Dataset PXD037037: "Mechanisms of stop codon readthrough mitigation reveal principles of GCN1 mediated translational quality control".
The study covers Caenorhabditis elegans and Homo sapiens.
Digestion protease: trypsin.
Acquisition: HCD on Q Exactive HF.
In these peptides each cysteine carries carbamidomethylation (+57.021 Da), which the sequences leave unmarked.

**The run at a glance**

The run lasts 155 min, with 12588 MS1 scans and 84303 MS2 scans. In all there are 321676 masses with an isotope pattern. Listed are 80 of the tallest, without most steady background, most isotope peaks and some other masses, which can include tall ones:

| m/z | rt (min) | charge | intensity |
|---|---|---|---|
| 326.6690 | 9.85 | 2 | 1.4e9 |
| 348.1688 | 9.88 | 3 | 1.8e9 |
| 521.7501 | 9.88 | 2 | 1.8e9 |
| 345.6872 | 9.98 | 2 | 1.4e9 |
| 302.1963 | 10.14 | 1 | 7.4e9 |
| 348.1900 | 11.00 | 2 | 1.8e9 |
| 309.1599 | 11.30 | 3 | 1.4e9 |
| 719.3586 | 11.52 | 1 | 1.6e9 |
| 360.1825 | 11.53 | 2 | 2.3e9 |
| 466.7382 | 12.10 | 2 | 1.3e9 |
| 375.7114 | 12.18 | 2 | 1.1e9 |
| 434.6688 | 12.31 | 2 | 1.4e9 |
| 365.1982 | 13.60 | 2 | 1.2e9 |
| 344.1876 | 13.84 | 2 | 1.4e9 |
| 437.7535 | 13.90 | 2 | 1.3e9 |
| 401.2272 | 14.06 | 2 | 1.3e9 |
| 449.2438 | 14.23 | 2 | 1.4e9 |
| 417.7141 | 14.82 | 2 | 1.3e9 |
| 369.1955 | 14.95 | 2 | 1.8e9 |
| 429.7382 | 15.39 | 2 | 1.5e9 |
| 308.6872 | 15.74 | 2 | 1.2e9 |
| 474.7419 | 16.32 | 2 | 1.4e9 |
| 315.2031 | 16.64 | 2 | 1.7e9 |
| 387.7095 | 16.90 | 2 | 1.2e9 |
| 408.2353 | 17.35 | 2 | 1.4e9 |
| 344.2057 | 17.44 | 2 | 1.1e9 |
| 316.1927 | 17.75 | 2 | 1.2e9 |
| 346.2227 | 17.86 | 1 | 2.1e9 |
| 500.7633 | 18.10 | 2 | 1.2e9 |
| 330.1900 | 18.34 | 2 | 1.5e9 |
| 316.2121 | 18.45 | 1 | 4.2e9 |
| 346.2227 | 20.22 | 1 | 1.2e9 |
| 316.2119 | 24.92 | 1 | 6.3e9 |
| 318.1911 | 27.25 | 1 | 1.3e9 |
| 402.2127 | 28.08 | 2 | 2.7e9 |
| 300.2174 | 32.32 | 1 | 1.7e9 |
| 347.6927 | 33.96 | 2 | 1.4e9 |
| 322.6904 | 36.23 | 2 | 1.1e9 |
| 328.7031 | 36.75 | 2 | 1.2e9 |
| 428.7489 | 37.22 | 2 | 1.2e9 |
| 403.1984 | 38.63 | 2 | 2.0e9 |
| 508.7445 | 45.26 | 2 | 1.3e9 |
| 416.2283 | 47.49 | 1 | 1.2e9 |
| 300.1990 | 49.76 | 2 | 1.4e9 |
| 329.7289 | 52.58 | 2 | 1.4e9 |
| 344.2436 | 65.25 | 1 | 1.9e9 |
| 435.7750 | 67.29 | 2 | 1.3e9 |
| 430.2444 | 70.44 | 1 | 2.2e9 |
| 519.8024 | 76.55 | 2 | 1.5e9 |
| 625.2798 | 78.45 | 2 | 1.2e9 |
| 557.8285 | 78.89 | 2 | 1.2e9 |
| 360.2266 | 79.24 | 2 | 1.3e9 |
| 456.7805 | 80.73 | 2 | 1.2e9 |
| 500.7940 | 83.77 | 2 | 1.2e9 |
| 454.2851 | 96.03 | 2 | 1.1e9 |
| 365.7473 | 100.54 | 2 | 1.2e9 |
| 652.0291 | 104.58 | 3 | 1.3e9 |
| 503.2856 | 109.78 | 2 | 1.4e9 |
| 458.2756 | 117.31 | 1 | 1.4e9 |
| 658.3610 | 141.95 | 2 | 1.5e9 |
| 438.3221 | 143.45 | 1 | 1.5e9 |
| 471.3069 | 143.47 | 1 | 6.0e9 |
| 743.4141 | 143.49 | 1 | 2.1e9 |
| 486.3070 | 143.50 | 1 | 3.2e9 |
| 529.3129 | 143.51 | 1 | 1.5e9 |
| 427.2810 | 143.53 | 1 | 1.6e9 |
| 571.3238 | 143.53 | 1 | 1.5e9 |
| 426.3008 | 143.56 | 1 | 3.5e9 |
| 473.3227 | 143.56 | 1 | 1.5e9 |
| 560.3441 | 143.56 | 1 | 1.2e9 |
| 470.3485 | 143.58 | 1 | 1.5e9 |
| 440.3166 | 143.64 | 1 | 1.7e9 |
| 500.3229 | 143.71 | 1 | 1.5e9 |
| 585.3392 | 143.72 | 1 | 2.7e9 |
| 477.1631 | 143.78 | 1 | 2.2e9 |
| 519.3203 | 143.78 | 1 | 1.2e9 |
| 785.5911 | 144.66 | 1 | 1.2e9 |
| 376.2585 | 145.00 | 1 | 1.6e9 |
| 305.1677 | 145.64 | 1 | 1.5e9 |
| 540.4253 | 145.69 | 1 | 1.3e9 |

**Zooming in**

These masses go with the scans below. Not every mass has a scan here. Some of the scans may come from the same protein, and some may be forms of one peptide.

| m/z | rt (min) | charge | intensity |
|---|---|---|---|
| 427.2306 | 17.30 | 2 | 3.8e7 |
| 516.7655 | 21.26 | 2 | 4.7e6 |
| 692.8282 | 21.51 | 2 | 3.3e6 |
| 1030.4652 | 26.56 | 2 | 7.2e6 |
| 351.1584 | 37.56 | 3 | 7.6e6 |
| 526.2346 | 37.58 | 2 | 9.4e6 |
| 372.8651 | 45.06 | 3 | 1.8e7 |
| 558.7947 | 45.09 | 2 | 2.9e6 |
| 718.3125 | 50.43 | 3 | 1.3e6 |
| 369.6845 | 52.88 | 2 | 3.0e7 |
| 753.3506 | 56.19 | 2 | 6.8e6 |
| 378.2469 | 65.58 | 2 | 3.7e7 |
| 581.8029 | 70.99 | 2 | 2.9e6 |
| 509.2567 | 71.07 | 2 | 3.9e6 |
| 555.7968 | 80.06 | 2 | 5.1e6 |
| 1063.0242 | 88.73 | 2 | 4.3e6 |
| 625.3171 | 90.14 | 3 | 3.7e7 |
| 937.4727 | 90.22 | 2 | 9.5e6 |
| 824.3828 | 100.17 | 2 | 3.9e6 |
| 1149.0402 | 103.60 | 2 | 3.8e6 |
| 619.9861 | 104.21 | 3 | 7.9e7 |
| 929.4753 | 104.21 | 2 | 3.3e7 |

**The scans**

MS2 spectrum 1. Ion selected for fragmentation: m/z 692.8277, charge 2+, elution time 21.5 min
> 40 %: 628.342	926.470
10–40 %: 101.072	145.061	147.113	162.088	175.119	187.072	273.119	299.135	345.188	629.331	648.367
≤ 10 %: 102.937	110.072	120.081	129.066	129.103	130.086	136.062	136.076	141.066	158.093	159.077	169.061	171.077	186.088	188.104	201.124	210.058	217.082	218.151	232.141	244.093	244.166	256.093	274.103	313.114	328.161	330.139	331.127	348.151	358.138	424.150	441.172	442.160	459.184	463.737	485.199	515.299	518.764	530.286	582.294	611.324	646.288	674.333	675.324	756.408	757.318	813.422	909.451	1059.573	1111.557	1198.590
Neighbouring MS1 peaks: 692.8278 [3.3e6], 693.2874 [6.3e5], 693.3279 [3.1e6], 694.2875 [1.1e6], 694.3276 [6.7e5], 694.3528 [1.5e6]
Ranked matches: {"GESGQP(+15.99)GQP(+15.99)GLP(+15.99)GR": "good"}
From: Collagen alpha-1(IV) chain (emb-9, P17139)
Fragment assignments:
175.119: y(1) +R
232.141: y(2) +G
345.188: y(3) +P(+15.99)
515.299: y(5) +GL
628.342: y(6) +P(+15.99)
756.408: y(7) +Q
813.422: y(8) +G
926.470: y(9) +P(+15.99)
463.737: y(9)^2
1111.557: y(11) +GQ
1198.590: y(12) +S
187.072: b(2) +GE
274.103: b(3) +S
331.127: b(4) +G
459.184: b(5) +Q
757.318: b(8) +P(+15.99)GQ
158.093: y(1)-NH3
328.161: y(3)-NH3
611.324: y(6)-NH3
909.451: y(9)-NH3
169.061: b(2)-H2O
256.093: b(3)-H2O
313.114: b(4)-H2O
441.172: b(5)-H2O
442.160: b(5)-NH3
159.077: a(2)
145.061: int SG
171.077: int P(+15.99)G
186.088: int GQ
217.082: int ES
273.119: int SGQ
299.135: int GQP(+15.99)
101.072: immonium Q

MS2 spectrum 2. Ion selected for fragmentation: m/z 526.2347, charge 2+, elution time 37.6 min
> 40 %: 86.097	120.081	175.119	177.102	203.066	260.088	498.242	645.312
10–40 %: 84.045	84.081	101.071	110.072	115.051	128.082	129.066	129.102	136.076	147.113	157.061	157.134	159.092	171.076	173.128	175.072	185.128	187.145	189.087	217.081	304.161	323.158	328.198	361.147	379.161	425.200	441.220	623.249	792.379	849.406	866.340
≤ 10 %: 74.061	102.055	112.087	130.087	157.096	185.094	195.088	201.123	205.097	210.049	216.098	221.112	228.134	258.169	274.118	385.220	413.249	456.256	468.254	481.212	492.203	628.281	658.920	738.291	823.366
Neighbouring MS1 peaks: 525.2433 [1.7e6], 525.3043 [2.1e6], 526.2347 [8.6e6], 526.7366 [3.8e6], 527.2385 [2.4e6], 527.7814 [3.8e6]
Ranked matches: {"SDGFFGHER": "firm"}
From: TLC domain-containing protein (CELE_Y48G8AL.13, Q9BL09)
Fragment assignments:
175.119: y(1) +R
304.161: y(2) +E
441.220: y(3) +H
498.242: y(4) +G
645.312: y(5) +F
323.158: y(5)^2
792.379: y(6) +F
849.406: y(7) +G
425.200: y(7)^2
203.066: b(2) +SD
260.088: b(3) +G
481.212: y(4)-NH3
628.281: y(5)-NH3
175.072: a(2)
177.102: int GF-CO
195.088: int GH
205.097: int GF
84.045: immonium E-H2O
102.055: immonium E
110.072: immonium H
112.087: immonium R-NH3
120.081: immonium F

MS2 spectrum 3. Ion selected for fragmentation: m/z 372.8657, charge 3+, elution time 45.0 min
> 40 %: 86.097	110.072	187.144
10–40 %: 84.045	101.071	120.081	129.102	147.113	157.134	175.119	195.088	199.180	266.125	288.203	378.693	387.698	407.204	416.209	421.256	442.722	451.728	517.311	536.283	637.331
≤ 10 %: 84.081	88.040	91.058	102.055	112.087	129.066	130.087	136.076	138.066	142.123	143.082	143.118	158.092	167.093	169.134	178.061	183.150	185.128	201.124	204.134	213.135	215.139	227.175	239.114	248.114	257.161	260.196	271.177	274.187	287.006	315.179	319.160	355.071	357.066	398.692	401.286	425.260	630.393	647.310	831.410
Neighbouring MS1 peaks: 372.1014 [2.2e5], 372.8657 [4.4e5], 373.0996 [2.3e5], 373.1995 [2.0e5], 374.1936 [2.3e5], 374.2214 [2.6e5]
Ranked matches: {"TLAGHTDFVR": "firm"}
From: Protein SEC13 homolog (npp-20, Q9N4A7)
Fragment assignments:
175.119: y(1) +R
274.187: y(2) +V
421.256: y(3) +F
536.283: y(4) +D
637.331: y(5) +T
387.698: y(6)^2 +H
831.410: y(7) +G
416.209: y(7)^2
451.728: y(8)^2 +A
215.139: b(2) +TL
158.092: y(1)-NH3
257.161: y(2)-NH3
378.693: y(6)-H2O^2
407.204: y(7)-H2O^2
442.722: y(8)-H2O^2
187.144: a(2)
101.071: int AG-CO
129.066: int AG
157.134: int LA-CO
167.093: int GH-CO
185.128: int LA
195.088: int GH
239.114: int HT
266.125: int AGH
86.097: immonium L/I
88.040: immonium D
110.072: immonium H
112.087: immonium R-NH3
120.081: immonium F

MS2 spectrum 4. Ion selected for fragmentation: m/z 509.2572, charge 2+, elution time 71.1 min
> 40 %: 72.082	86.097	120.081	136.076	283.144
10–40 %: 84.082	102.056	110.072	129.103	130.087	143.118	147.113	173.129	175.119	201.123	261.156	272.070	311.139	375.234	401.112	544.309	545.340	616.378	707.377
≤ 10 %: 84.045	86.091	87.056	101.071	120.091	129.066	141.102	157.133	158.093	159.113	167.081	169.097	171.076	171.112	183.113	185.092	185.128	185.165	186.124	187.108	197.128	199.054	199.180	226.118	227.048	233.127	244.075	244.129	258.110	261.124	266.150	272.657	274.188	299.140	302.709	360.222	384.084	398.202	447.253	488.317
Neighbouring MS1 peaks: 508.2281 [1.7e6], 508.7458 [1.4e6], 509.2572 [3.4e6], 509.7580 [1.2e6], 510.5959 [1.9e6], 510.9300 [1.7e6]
Ranked matches: {"FYYPSVNK": "firm"}
From: N-acetyltransferase domain-containing protein (CELE_ZK228.4, A5Z2W6)
Fragment assignments:
147.113: y(1) +K
261.156: y(2) +N
360.222: y(3) +V
447.253: y(4) +S
544.309: y(5) +P
272.657: y(5)^2
707.377: y(6) +Y
311.139: b(2) +FY
129.103: y(1)-H2O
130.087: y(1)-NH3
244.129: y(2)-NH3
283.144: a(2)
159.113: int SV-CO
167.081: int PS-H2O
169.097: int SV-H2O
185.092: int PS
187.108: int SV
233.127: int YP-CO
261.124: int YP
398.202: int PSVN
72.082: immonium V
84.082: immonium K-NH3
87.056: immonium N
120.081: immonium F
136.076: immonium Y

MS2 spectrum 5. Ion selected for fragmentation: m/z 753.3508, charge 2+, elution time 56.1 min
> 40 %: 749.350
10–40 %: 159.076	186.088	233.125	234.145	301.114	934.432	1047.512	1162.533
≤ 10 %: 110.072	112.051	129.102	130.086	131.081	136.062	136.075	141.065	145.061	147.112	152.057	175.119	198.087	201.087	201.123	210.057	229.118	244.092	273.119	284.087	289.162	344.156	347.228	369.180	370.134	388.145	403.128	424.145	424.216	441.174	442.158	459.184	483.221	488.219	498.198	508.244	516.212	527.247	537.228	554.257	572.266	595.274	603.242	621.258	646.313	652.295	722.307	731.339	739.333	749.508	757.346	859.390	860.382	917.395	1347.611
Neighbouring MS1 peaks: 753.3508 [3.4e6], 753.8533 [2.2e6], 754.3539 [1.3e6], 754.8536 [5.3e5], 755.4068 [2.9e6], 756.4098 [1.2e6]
Ranked matches: none found

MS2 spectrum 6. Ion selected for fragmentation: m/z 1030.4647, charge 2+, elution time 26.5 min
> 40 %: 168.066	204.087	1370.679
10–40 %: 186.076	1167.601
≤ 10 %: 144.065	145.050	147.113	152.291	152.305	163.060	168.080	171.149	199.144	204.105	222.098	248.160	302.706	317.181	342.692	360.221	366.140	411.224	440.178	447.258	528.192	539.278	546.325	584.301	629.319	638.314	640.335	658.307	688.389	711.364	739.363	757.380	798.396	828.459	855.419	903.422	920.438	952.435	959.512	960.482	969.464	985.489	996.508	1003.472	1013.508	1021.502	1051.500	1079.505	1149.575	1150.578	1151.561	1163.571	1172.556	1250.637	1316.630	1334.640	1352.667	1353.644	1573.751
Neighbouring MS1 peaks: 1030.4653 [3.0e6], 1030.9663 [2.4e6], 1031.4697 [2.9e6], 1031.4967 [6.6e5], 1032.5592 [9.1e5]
Ranked matches: {"VVN(+892.32)GSATQYTK": "good"}
From: V-type proton ATPase subunit S1 (vha-19, Q9TYW1)
Fragment assignments:
147.113: y(1) +K
248.160: y(2) +T
411.224: y(3) +Y
539.278: y(4) +Q
640.335: y(5) +T
711.364: y(6) +A
798.396: y(7) +S
855.419: y(8) +G
969.464: y(9) +N
199.144: b(2) +VV
629.319: b(7)
757.380: b(8) +Q
920.438: b(9) +Y
1021.502: b(10) +T
952.435: y(9)-NH3
1051.500: y(10)-NH3
739.363: b(8)-H2O
903.422: b(9)-NH3
1003.472: b(10)-H2O
171.149: a(2)
144.065: HexNAc fragment oxonium
168.066: HexNAc-2H2O oxonium
186.076: HexNAc-H2O oxonium
204.087: HexNAc oxonium
366.140: HexHexNAc oxonium
528.192: Hex2HexNAc oxonium
584.301: Y0^2
1167.601: Y0
1370.679: Y1
1573.751: Y2

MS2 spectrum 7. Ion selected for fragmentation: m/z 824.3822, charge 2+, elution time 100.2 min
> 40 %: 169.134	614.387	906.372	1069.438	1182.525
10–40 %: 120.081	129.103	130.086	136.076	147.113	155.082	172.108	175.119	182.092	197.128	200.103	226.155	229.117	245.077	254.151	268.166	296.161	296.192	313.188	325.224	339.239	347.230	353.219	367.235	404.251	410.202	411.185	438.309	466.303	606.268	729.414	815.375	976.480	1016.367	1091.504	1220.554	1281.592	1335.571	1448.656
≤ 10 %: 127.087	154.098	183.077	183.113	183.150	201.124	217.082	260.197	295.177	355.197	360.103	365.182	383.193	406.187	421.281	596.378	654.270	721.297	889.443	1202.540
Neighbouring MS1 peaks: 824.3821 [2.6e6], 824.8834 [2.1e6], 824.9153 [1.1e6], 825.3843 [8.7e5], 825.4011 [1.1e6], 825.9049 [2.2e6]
Ranked matches: {"QALDEDSCDPLGSLK": "firm"}
From: TLC domain-containing protein (CELE_Y48G8AL.13, Q9BL09)
Fragment assignments:
147.113: y(1) +K
260.197: y(2) +L
347.230: y(3) +S
404.251: y(4) +G
614.387: y(6) +PL
729.414: y(7) +D
889.443: y(8) +C
976.480: y(9) +S
1091.504: y(10) +D
1220.554: y(11) +E
1335.571: y(12) +D
1448.656: y(13) +L
200.103: b(2) +QA
313.188: b(3) +L
129.103: y(1)-H2O
130.086: y(1)-NH3
596.378: y(6)-H2O
1202.540: y(11)-H2O
182.092: b(2)-H2O
183.077: b(2)-NH3
295.177: b(3)-H2O
296.161: b(3)-NH3
410.202: b(4)-H2O
411.185: b(4)-NH3
654.270: b(6)-H2O
1016.367: b(9)-H2O
172.108: a(2)
815.375: p-H2O^2
183.113: int SL-H2O
201.124: int SL
217.082: int DE-CO
229.117: int LD
245.077: int DE
355.197: int PLGS
360.103: int DED
383.193: int DPLG
Further peaks fit a co-eluting peptide: LGPVVIYGQDAECAR, charge 2, m/z 824.41; its peaks: y(1) 175.119, b(3) 268.166, b(4) 367.235, y(3) 406.187, b(5) 466.303, y(5) 606.268, y(6) 721.297, y(8) 906.372, y(9) 1069.438, y(10) 1182.525, y(11) 1281.592

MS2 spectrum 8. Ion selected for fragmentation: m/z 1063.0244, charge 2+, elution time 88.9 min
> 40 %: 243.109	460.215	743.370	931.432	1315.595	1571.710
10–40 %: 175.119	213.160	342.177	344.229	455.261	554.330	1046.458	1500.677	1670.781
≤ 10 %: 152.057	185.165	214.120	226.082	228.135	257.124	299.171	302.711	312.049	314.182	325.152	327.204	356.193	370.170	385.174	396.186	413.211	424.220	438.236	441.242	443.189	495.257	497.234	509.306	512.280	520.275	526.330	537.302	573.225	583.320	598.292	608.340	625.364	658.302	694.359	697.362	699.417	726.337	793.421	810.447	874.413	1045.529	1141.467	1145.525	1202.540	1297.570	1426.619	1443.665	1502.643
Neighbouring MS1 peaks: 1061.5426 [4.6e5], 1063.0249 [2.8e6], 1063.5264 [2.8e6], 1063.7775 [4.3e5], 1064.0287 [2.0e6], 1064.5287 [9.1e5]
Ranked matches: {"IVNQVAGQP(+15.99)GVDGMP(+15.99)GLP(+15.99)GDR": "fair"}
From: Collagen alpha-1(IV) chain (emb-9, P17139), if the peptide is right
Fragment assignments:
175.119: y(1) +R
460.215: y(4) +P(+15.99)GD
743.370: y(7) +P(+15.99)GL
874.413: y(8) +M
931.432: y(9) +G
1046.458: y(10) +D
1145.525: y(11) +V
1202.540: y(12) +G
1315.595: y(13) +P(+15.99)
658.302: y(13)^2
1443.665: y(14) +Q
1500.677: y(15) +G
1571.710: y(16) +A
1670.781: y(17) +V
213.160: b(2) +IV
327.204: b(3) +N
455.261: b(4) +Q
554.330: b(5) +V
625.364: b(6) +A
810.447: b(8) +GQ
443.189: y(4)-NH3
726.337: y(7)-NH3
1426.619: y(14)-NH3
438.236: b(4)-NH3
537.302: b(5)-NH3
608.340: b(6)-NH3
793.421: b(8)-NH3
185.165: a(2)
214.120: int VN
228.135: int QV
243.109: int NQ
257.124: int AGQ
299.171: int QVA
342.177: int VNQ
356.193: int QVAG
370.170: int AGQP(+15.99)
385.174: int P(+15.99)GVD
413.211: int NQVA

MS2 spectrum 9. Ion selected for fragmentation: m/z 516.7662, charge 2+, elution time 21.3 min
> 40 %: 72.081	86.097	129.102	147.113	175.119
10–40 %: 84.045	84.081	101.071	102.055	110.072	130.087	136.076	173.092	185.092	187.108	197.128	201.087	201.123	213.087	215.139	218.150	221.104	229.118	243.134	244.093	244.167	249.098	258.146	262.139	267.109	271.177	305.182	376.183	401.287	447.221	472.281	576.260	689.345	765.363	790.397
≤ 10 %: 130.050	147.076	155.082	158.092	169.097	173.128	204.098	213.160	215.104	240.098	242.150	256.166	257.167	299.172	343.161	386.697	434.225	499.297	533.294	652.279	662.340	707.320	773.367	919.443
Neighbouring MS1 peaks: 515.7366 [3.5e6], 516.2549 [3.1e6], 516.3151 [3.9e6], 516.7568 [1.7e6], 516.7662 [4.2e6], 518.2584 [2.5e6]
Ranked matches: {"IEQEVESAK": "firm"}
From: Charged multivesicular body protein 4b (CELE_R12C12.5, Q21959)
Fragment assignments:
147.113: y(1) +K
218.150: y(2) +A
305.182: y(3) +S
434.225: y(4) +E
533.294: y(5) +V
662.340: y(6) +E
790.397: y(7) +Q
919.443: y(8) +E
243.134: b(2) +IE
129.102: y(1)-H2O
130.087: y(1)-NH3
201.123: y(2)-NH3
258.146: y(5)-H2O^2
773.367: y(7)-NH3
386.697: y(7)-H2O^2
215.139: a(2)
72.081: immonium V
84.045: immonium E-H2O
84.081: immonium K-NH3
86.097: immonium L/I
101.071: immonium Q
102.055: immonium E

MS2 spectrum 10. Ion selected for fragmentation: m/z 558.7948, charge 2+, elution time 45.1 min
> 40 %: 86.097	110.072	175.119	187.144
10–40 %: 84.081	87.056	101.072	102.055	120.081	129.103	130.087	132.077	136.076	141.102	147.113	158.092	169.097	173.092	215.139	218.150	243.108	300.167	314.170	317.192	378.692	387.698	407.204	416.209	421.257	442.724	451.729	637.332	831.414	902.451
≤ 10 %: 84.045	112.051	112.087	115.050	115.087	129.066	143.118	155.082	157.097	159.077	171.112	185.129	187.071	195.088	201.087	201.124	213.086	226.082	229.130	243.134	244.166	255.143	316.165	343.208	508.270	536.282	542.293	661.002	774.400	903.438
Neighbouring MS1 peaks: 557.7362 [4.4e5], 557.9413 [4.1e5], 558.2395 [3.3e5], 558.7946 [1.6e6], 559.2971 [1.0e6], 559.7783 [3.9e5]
Same neutral mass as scan 3, at another charge and at about the same time. The peaks in common include scan 3's y(1), y(3), y(4), y(5), y(6)^2, y(7), y(7)^2 and y(8)^2.
Ranked matches: {"TLAGHTDFVR": "firm"}
From: Protein SEC13 homolog (npp-20, Q9N4A7)
Fragment assignments:
175.119: y(1) +R
421.257: y(3) +FV
536.282: y(4) +D
637.332: y(5) +T
387.698: y(6)^2 +H
831.414: y(7) +G
416.209: y(7)^2
902.451: y(8) +A
451.729: y(8)^2
508.270: y(9)^2 +L
215.139: b(2) +TL
158.092: y(1)-NH3
378.692: y(6)-H2O^2
407.204: y(7)-H2O^2
442.724: y(8)-H2O^2
187.144: a(2)
101.072: int AG-CO
129.066: int AG
185.129: int LA
195.088: int GH
86.097: immonium L/I
110.072: immonium H
112.087: immonium R-NH3
120.081: immonium F

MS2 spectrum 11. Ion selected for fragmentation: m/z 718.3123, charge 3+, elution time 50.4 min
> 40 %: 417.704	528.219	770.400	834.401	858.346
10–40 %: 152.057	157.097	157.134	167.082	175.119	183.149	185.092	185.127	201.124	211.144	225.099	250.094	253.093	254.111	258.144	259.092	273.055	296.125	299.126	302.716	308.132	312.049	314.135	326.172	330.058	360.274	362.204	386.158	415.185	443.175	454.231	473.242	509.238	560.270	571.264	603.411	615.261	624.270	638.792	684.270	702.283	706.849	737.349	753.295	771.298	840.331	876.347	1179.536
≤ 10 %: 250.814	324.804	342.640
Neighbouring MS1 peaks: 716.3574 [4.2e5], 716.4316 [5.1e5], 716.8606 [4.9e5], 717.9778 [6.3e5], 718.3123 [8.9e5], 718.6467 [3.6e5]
Ranked matches: {"HDFQSSSSPSEEPLDM(+15.99)SQK at M+1": "firm"}
From: Protein Phosphatase Four Regulatory subunit (ppfr-2, P91198)
Fragment assignments:
362.204: y(3) +SQK
509.238: y(4) +M(+15.99)
624.270: y(5) +D
737.349: y(6) +L
834.401: y(7) +P
417.704: y(7)^2
638.792: y(11)^2
253.093: b(2) +HD
528.219: b(4) +FQ
308.132: b(5)^2 +S
702.283: b(6) +S
876.347: b(8) +SS
258.144: y(2)-NH3
560.270: y(5)-CH4SO
770.400: y(7)-CH4SO
299.126: b(5)-H2O^2
684.270: b(6)-H2O
342.640: b(6)-H2O^2
771.298: b(7)-H2O
386.158: b(7)-H2O^2
225.099: a(2)
157.097: int SP-CO
167.082: int SP-H2O
183.149: int PL-CO
185.092: int SP
211.144: int PL
259.092: int EE
296.125: int PSE-H2O
314.135: int PSE
326.172: int PLD
443.175: int PSEE

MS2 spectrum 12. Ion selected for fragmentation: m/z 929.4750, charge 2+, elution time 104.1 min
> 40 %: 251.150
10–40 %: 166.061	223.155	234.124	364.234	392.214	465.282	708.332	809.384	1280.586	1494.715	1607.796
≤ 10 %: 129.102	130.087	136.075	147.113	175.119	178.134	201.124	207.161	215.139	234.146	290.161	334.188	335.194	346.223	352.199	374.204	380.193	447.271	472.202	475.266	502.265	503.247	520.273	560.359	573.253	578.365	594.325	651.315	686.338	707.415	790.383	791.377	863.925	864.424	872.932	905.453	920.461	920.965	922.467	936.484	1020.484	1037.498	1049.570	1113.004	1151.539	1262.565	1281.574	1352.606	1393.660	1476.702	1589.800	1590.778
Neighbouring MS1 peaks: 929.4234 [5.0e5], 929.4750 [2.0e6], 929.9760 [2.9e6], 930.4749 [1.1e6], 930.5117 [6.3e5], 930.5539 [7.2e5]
Ranked matches: {"IHLTLENDITGMQGTSK": "firm"}
From: V-type proton ATPase subunit S1 (vha-19, Q9TYW1)
Fragment assignments:
147.113: y(1) +K
234.146: y(2) +S
335.194: y(3) +T
392.214: y(4) +G
520.273: y(5) +Q
651.315: y(6) +M
708.332: y(7) +G
809.384: y(8) +T
922.467: y(9) +I
1037.498: y(10) +D
1151.539: y(11) +N
1280.586: y(12) +E
1393.660: y(13) +L
1494.715: y(14) +T
1607.796: y(15) +L
872.932: y(16)^2 +H
251.150: b(2) +IH
364.234: b(3) +L
465.282: b(4) +T
578.365: b(5) +L
707.415: b(6) +E
936.484: b(8) +ND
1049.570: b(9) +I
129.102: y(1)-H2O
130.087: y(1)-NH3
374.204: y(4)-H2O
502.265: y(5)-H2O
503.247: y(5)-NH3
791.377: y(8)-H2O
905.453: y(9)-NH3
1262.565: y(12)-H2O
1476.702: y(14)-H2O
1589.800: y(15)-H2O
1590.778: y(15)-NH3
863.925: y(16)-H2O^2
864.424: y(16)-NH3^2
346.223: b(3)-H2O
447.271: b(4)-H2O
560.359: b(5)-H2O
223.155: a(2)
920.461: p-H2O^2
920.965: p-NH3^2
215.139: int LT
334.188: int HLT-H2O
352.199: int HLT
472.202: int LEND

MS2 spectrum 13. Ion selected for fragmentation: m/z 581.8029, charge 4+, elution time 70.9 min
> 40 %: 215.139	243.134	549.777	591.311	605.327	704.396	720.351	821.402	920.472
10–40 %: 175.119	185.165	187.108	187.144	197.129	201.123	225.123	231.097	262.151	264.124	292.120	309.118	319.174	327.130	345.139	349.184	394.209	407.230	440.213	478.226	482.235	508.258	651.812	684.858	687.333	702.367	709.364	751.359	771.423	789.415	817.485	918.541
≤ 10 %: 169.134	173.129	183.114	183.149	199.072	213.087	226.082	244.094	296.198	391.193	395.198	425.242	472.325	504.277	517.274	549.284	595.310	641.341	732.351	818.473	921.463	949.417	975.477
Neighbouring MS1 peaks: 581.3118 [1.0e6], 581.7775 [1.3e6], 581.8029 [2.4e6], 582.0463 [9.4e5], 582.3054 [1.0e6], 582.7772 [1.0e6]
Ranked matches: {"IDTQHRDAIHDAQLNIYGSR at M+1": "good"}
From: Protein SEC13 homolog (npp-20, Q9N4A7)
Fragment assignments:
175.119: y(1) +R
262.151: y(2) +S
319.174: y(3) +G
482.235: y(4) +Y
595.310: y(5) +I
709.364: y(6) +N
651.812: b(11)^2
687.333: b(12)^2 +A
751.359: b(13)^2 +Q
921.463: b(16)^2 +LNI
684.858: y(12)-H2O^2
440.213: b(4)-H2O
201.123: a(2)

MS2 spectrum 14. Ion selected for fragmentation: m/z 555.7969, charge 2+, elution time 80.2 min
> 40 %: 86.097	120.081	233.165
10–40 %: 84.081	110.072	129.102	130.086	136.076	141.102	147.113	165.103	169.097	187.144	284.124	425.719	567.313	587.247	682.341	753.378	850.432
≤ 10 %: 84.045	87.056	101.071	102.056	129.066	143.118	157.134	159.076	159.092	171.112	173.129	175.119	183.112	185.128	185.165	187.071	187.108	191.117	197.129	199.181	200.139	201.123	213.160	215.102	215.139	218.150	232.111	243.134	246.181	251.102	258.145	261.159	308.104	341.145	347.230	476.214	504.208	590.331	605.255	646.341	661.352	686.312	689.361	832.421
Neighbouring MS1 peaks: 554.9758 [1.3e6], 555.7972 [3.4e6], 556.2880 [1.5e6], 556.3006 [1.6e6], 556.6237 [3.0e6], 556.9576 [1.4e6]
Ranked matches: {"FLPADGYTVK": "firm"}
From: N-acetyltransferase domain-containing protein (CELE_ZK228.4, A5Z2W6)
Fragment assignments:
147.113: y(1) +K
246.181: y(2) +V
347.230: y(3) +T
567.313: y(5) +GY
682.341: y(6) +D
753.378: y(7) +A
850.432: y(8) +P
425.719: y(8)^2
261.159: b(2) +FL
129.102: y(1)-H2O
130.086: y(1)-NH3
832.421: y(8)-H2O
233.165: a(2)
141.102: int PA-CO
159.076: int AD-CO
169.097: int PA
173.129: int TV-CO
183.112: int TV-H2O
187.071: int AD
201.123: int TV
284.124: int PAD
341.145: int PADG
504.208: int PADGY
605.255: int PADGYT
84.081: immonium K-NH3
86.097: immonium L/I
120.081: immonium F
136.076: immonium Y

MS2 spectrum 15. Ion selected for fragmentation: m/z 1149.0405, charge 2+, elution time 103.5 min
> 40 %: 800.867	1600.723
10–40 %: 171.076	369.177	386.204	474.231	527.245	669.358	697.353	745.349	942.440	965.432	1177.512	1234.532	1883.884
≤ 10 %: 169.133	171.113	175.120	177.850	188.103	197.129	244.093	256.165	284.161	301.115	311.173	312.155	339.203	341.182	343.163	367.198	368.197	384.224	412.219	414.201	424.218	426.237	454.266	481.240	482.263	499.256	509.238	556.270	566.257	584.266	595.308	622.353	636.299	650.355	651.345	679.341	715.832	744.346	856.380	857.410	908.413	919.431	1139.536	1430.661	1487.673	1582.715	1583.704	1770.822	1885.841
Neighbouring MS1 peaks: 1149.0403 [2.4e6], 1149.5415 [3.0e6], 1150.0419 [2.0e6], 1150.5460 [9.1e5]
Ranked matches: {"GADGLP(+15.99)GLP(+15.99)GPVGPDGYP(+15.99)GTP(+15.99)GER": "fair"}
From: Collagen alpha-1(IV) chain (emb-9, P17139), if the peptide is right
Fragment assignments:
175.120: y(1) +R
474.231: y(4) +P(+15.99)GE
745.349: y(7) +P(+15.99)GT
908.413: y(8) +Y
965.432: y(9) +G
1177.512: y(11) +PD
1234.532: y(12) +G
1430.661: y(14) +PV
715.832: y(14)^2
1487.673: y(15) +G
744.346: y(15)^2
1600.723: y(16) +P(+15.99)
800.867: y(16)^2
857.410: y(17)^2 +L
1770.822: y(18) +G
1883.884: y(19) +P(+15.99)
942.440: y(19)^2
244.093: b(3) +GAD
301.115: b(4) +G
414.201: b(5) +L
527.245: b(6) +P(+15.99)
584.266: b(7) +G
697.353: b(8) +L
1582.715: y(16)-H2O
1583.704: y(16)-NH3
509.238: b(6)-H2O
566.257: b(7)-H2O
679.341: b(8)-H2O
386.204: a(5)
556.270: a(7)
669.358: a(8)
169.133: int PV-CO
171.076: int P(+15.99)G
171.113: int GL
197.129: int PV
284.161: int GLP(+15.99)
311.173: int GPVG
341.182: int GLP(+15.99)G
367.198: int P(+15.99)GPV
369.177: int VGPD
424.218: int P(+15.99)GPVG

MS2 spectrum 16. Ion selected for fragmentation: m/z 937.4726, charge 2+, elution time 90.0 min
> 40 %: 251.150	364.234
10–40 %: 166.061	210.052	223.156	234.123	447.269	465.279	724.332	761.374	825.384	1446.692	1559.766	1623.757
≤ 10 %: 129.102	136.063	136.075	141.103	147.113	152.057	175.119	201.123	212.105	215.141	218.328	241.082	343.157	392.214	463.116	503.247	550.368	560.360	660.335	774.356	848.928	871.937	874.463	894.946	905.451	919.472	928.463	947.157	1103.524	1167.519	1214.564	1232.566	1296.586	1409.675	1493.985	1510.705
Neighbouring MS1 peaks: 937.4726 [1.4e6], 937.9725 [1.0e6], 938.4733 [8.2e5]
Against scan 12, this peptide measures about 16.00 Da heavier. The peaks in common include that scan's b(2), b(3), b(4), y(1) and y(4). Moved by the same mass: that scan's y(7) to 724.332, y(8) to 825.384, y(11) to 1167.519, y(12) to 1296.586, y(13) to 1409.675.
Ranked matches: {"IHLTLENDITGM(+15.99)QGTSK": "firm"}
From: V-type proton ATPase subunit S1 (vha-19, Q9TYW1)
Fragment assignments:
147.113: y(1) +K
392.214: y(4) +GTS
724.332: y(7) +GM(+15.99)Q
825.384: y(8) +T
1167.519: y(11) +NDI
1296.586: y(12) +E
1409.675: y(13) +L
1510.705: y(14) +T
251.150: b(2) +IH
364.234: b(3) +L
465.279: b(4) +T
129.102: y(1)-H2O
503.247: y(5)-NH3
660.335: y(7)-CH4SO
874.463: y(9)-CH4SO
871.937: y(16)-H2O^2
447.269: b(4)-H2O
560.360: b(5)-H2O
761.374: b(14)-H2O^2
1623.757: b(15)-NH3
223.156: a(2)
928.463: p-H2O^2
215.141: int LT

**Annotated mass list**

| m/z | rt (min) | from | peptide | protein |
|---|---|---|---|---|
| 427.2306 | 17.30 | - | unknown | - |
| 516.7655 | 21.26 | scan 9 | IEQEVESAK | Charged multivesicular body protein 4b (Q21959) |
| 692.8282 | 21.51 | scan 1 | GESGQP(+15.99)GQP(+15.99)GLP(+15.99)GR | emb-9 |
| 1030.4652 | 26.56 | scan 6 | VVN(+892.32)GSATQYTK | vha-19 |
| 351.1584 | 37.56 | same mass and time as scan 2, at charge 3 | SDGFFGHER | TLC domain-containing protein (Q9BL09) |
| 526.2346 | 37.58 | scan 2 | SDGFFGHER | TLC domain-containing protein (Q9BL09) |
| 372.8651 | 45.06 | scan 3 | TLAGHTDFVR | npp-20 |
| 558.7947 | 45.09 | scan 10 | TLAGHTDFVR | npp-20 |
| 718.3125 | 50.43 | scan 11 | HDFQSSSSPSEEPLDM(+15.99)SQK at M+1 | ppfr-2 |
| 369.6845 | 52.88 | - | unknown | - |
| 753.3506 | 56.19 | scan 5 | unknown | - |
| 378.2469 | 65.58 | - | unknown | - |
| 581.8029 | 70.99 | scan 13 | IDTQHRDAIHDAQLNIYGSR at M+1 | npp-20 |
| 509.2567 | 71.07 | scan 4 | FYYPSVNK | N-acetyltransferase domain-containing protein (A5Z2W6) |
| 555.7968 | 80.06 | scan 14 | FLPADGYTVK | N-acetyltransferase domain-containing protein (A5Z2W6) |
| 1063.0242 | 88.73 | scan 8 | IVNQVAGQP(+15.99)GVDGMP(+15.99)GLP(+15.99)GDR (uncertain) | emb-9, if the peptide is right |
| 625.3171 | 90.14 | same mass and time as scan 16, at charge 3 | IHLTLENDITGM(+15.99)QGTSK | vha-19 |
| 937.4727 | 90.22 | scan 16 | IHLTLENDITGM(+15.99)QGTSK | vha-19 |
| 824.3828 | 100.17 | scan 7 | QALDEDSCDPLGSLK | TLC domain-containing protein (Q9BL09) |
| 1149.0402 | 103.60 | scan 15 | GADGLP(+15.99)GLP(+15.99)GPVGPDGYP(+15.99)GTP(+15.99)GER (uncertain) | emb-9, if the peptide is right |
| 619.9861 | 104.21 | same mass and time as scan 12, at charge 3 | IHLTLENDITGMQGTSK | vha-19 |
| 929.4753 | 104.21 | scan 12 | IHLTLENDITGMQGTSK | vha-19 |

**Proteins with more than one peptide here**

- Scans 2 and 7: 2 peptides of TLC domain-containing protein (CELE_Y48G8AL.13, Q9BL09). These scans cover residues 227-250 of its 278 residues.
- Scans 3, 10 and 13: 2 peptides of Protein SEC13 homolog (npp-20, Q9N4A7). These scans cover residues 8-27 and 199-208 of its 313 residues.
- Scans 4 and 14: 2 peptides of N-acetyltransferase domain-containing protein (CELE_ZK228.4, A5Z2W6). These scans cover residues 254-261 and 270-279 of its 309 residues.
- Scans 6, 12 and 16: 2 peptides of V-type proton ATPase subunit S1 (vha-19, Q9TYW1). These scans cover residues 259-275 and 328-338 of its 451 residues.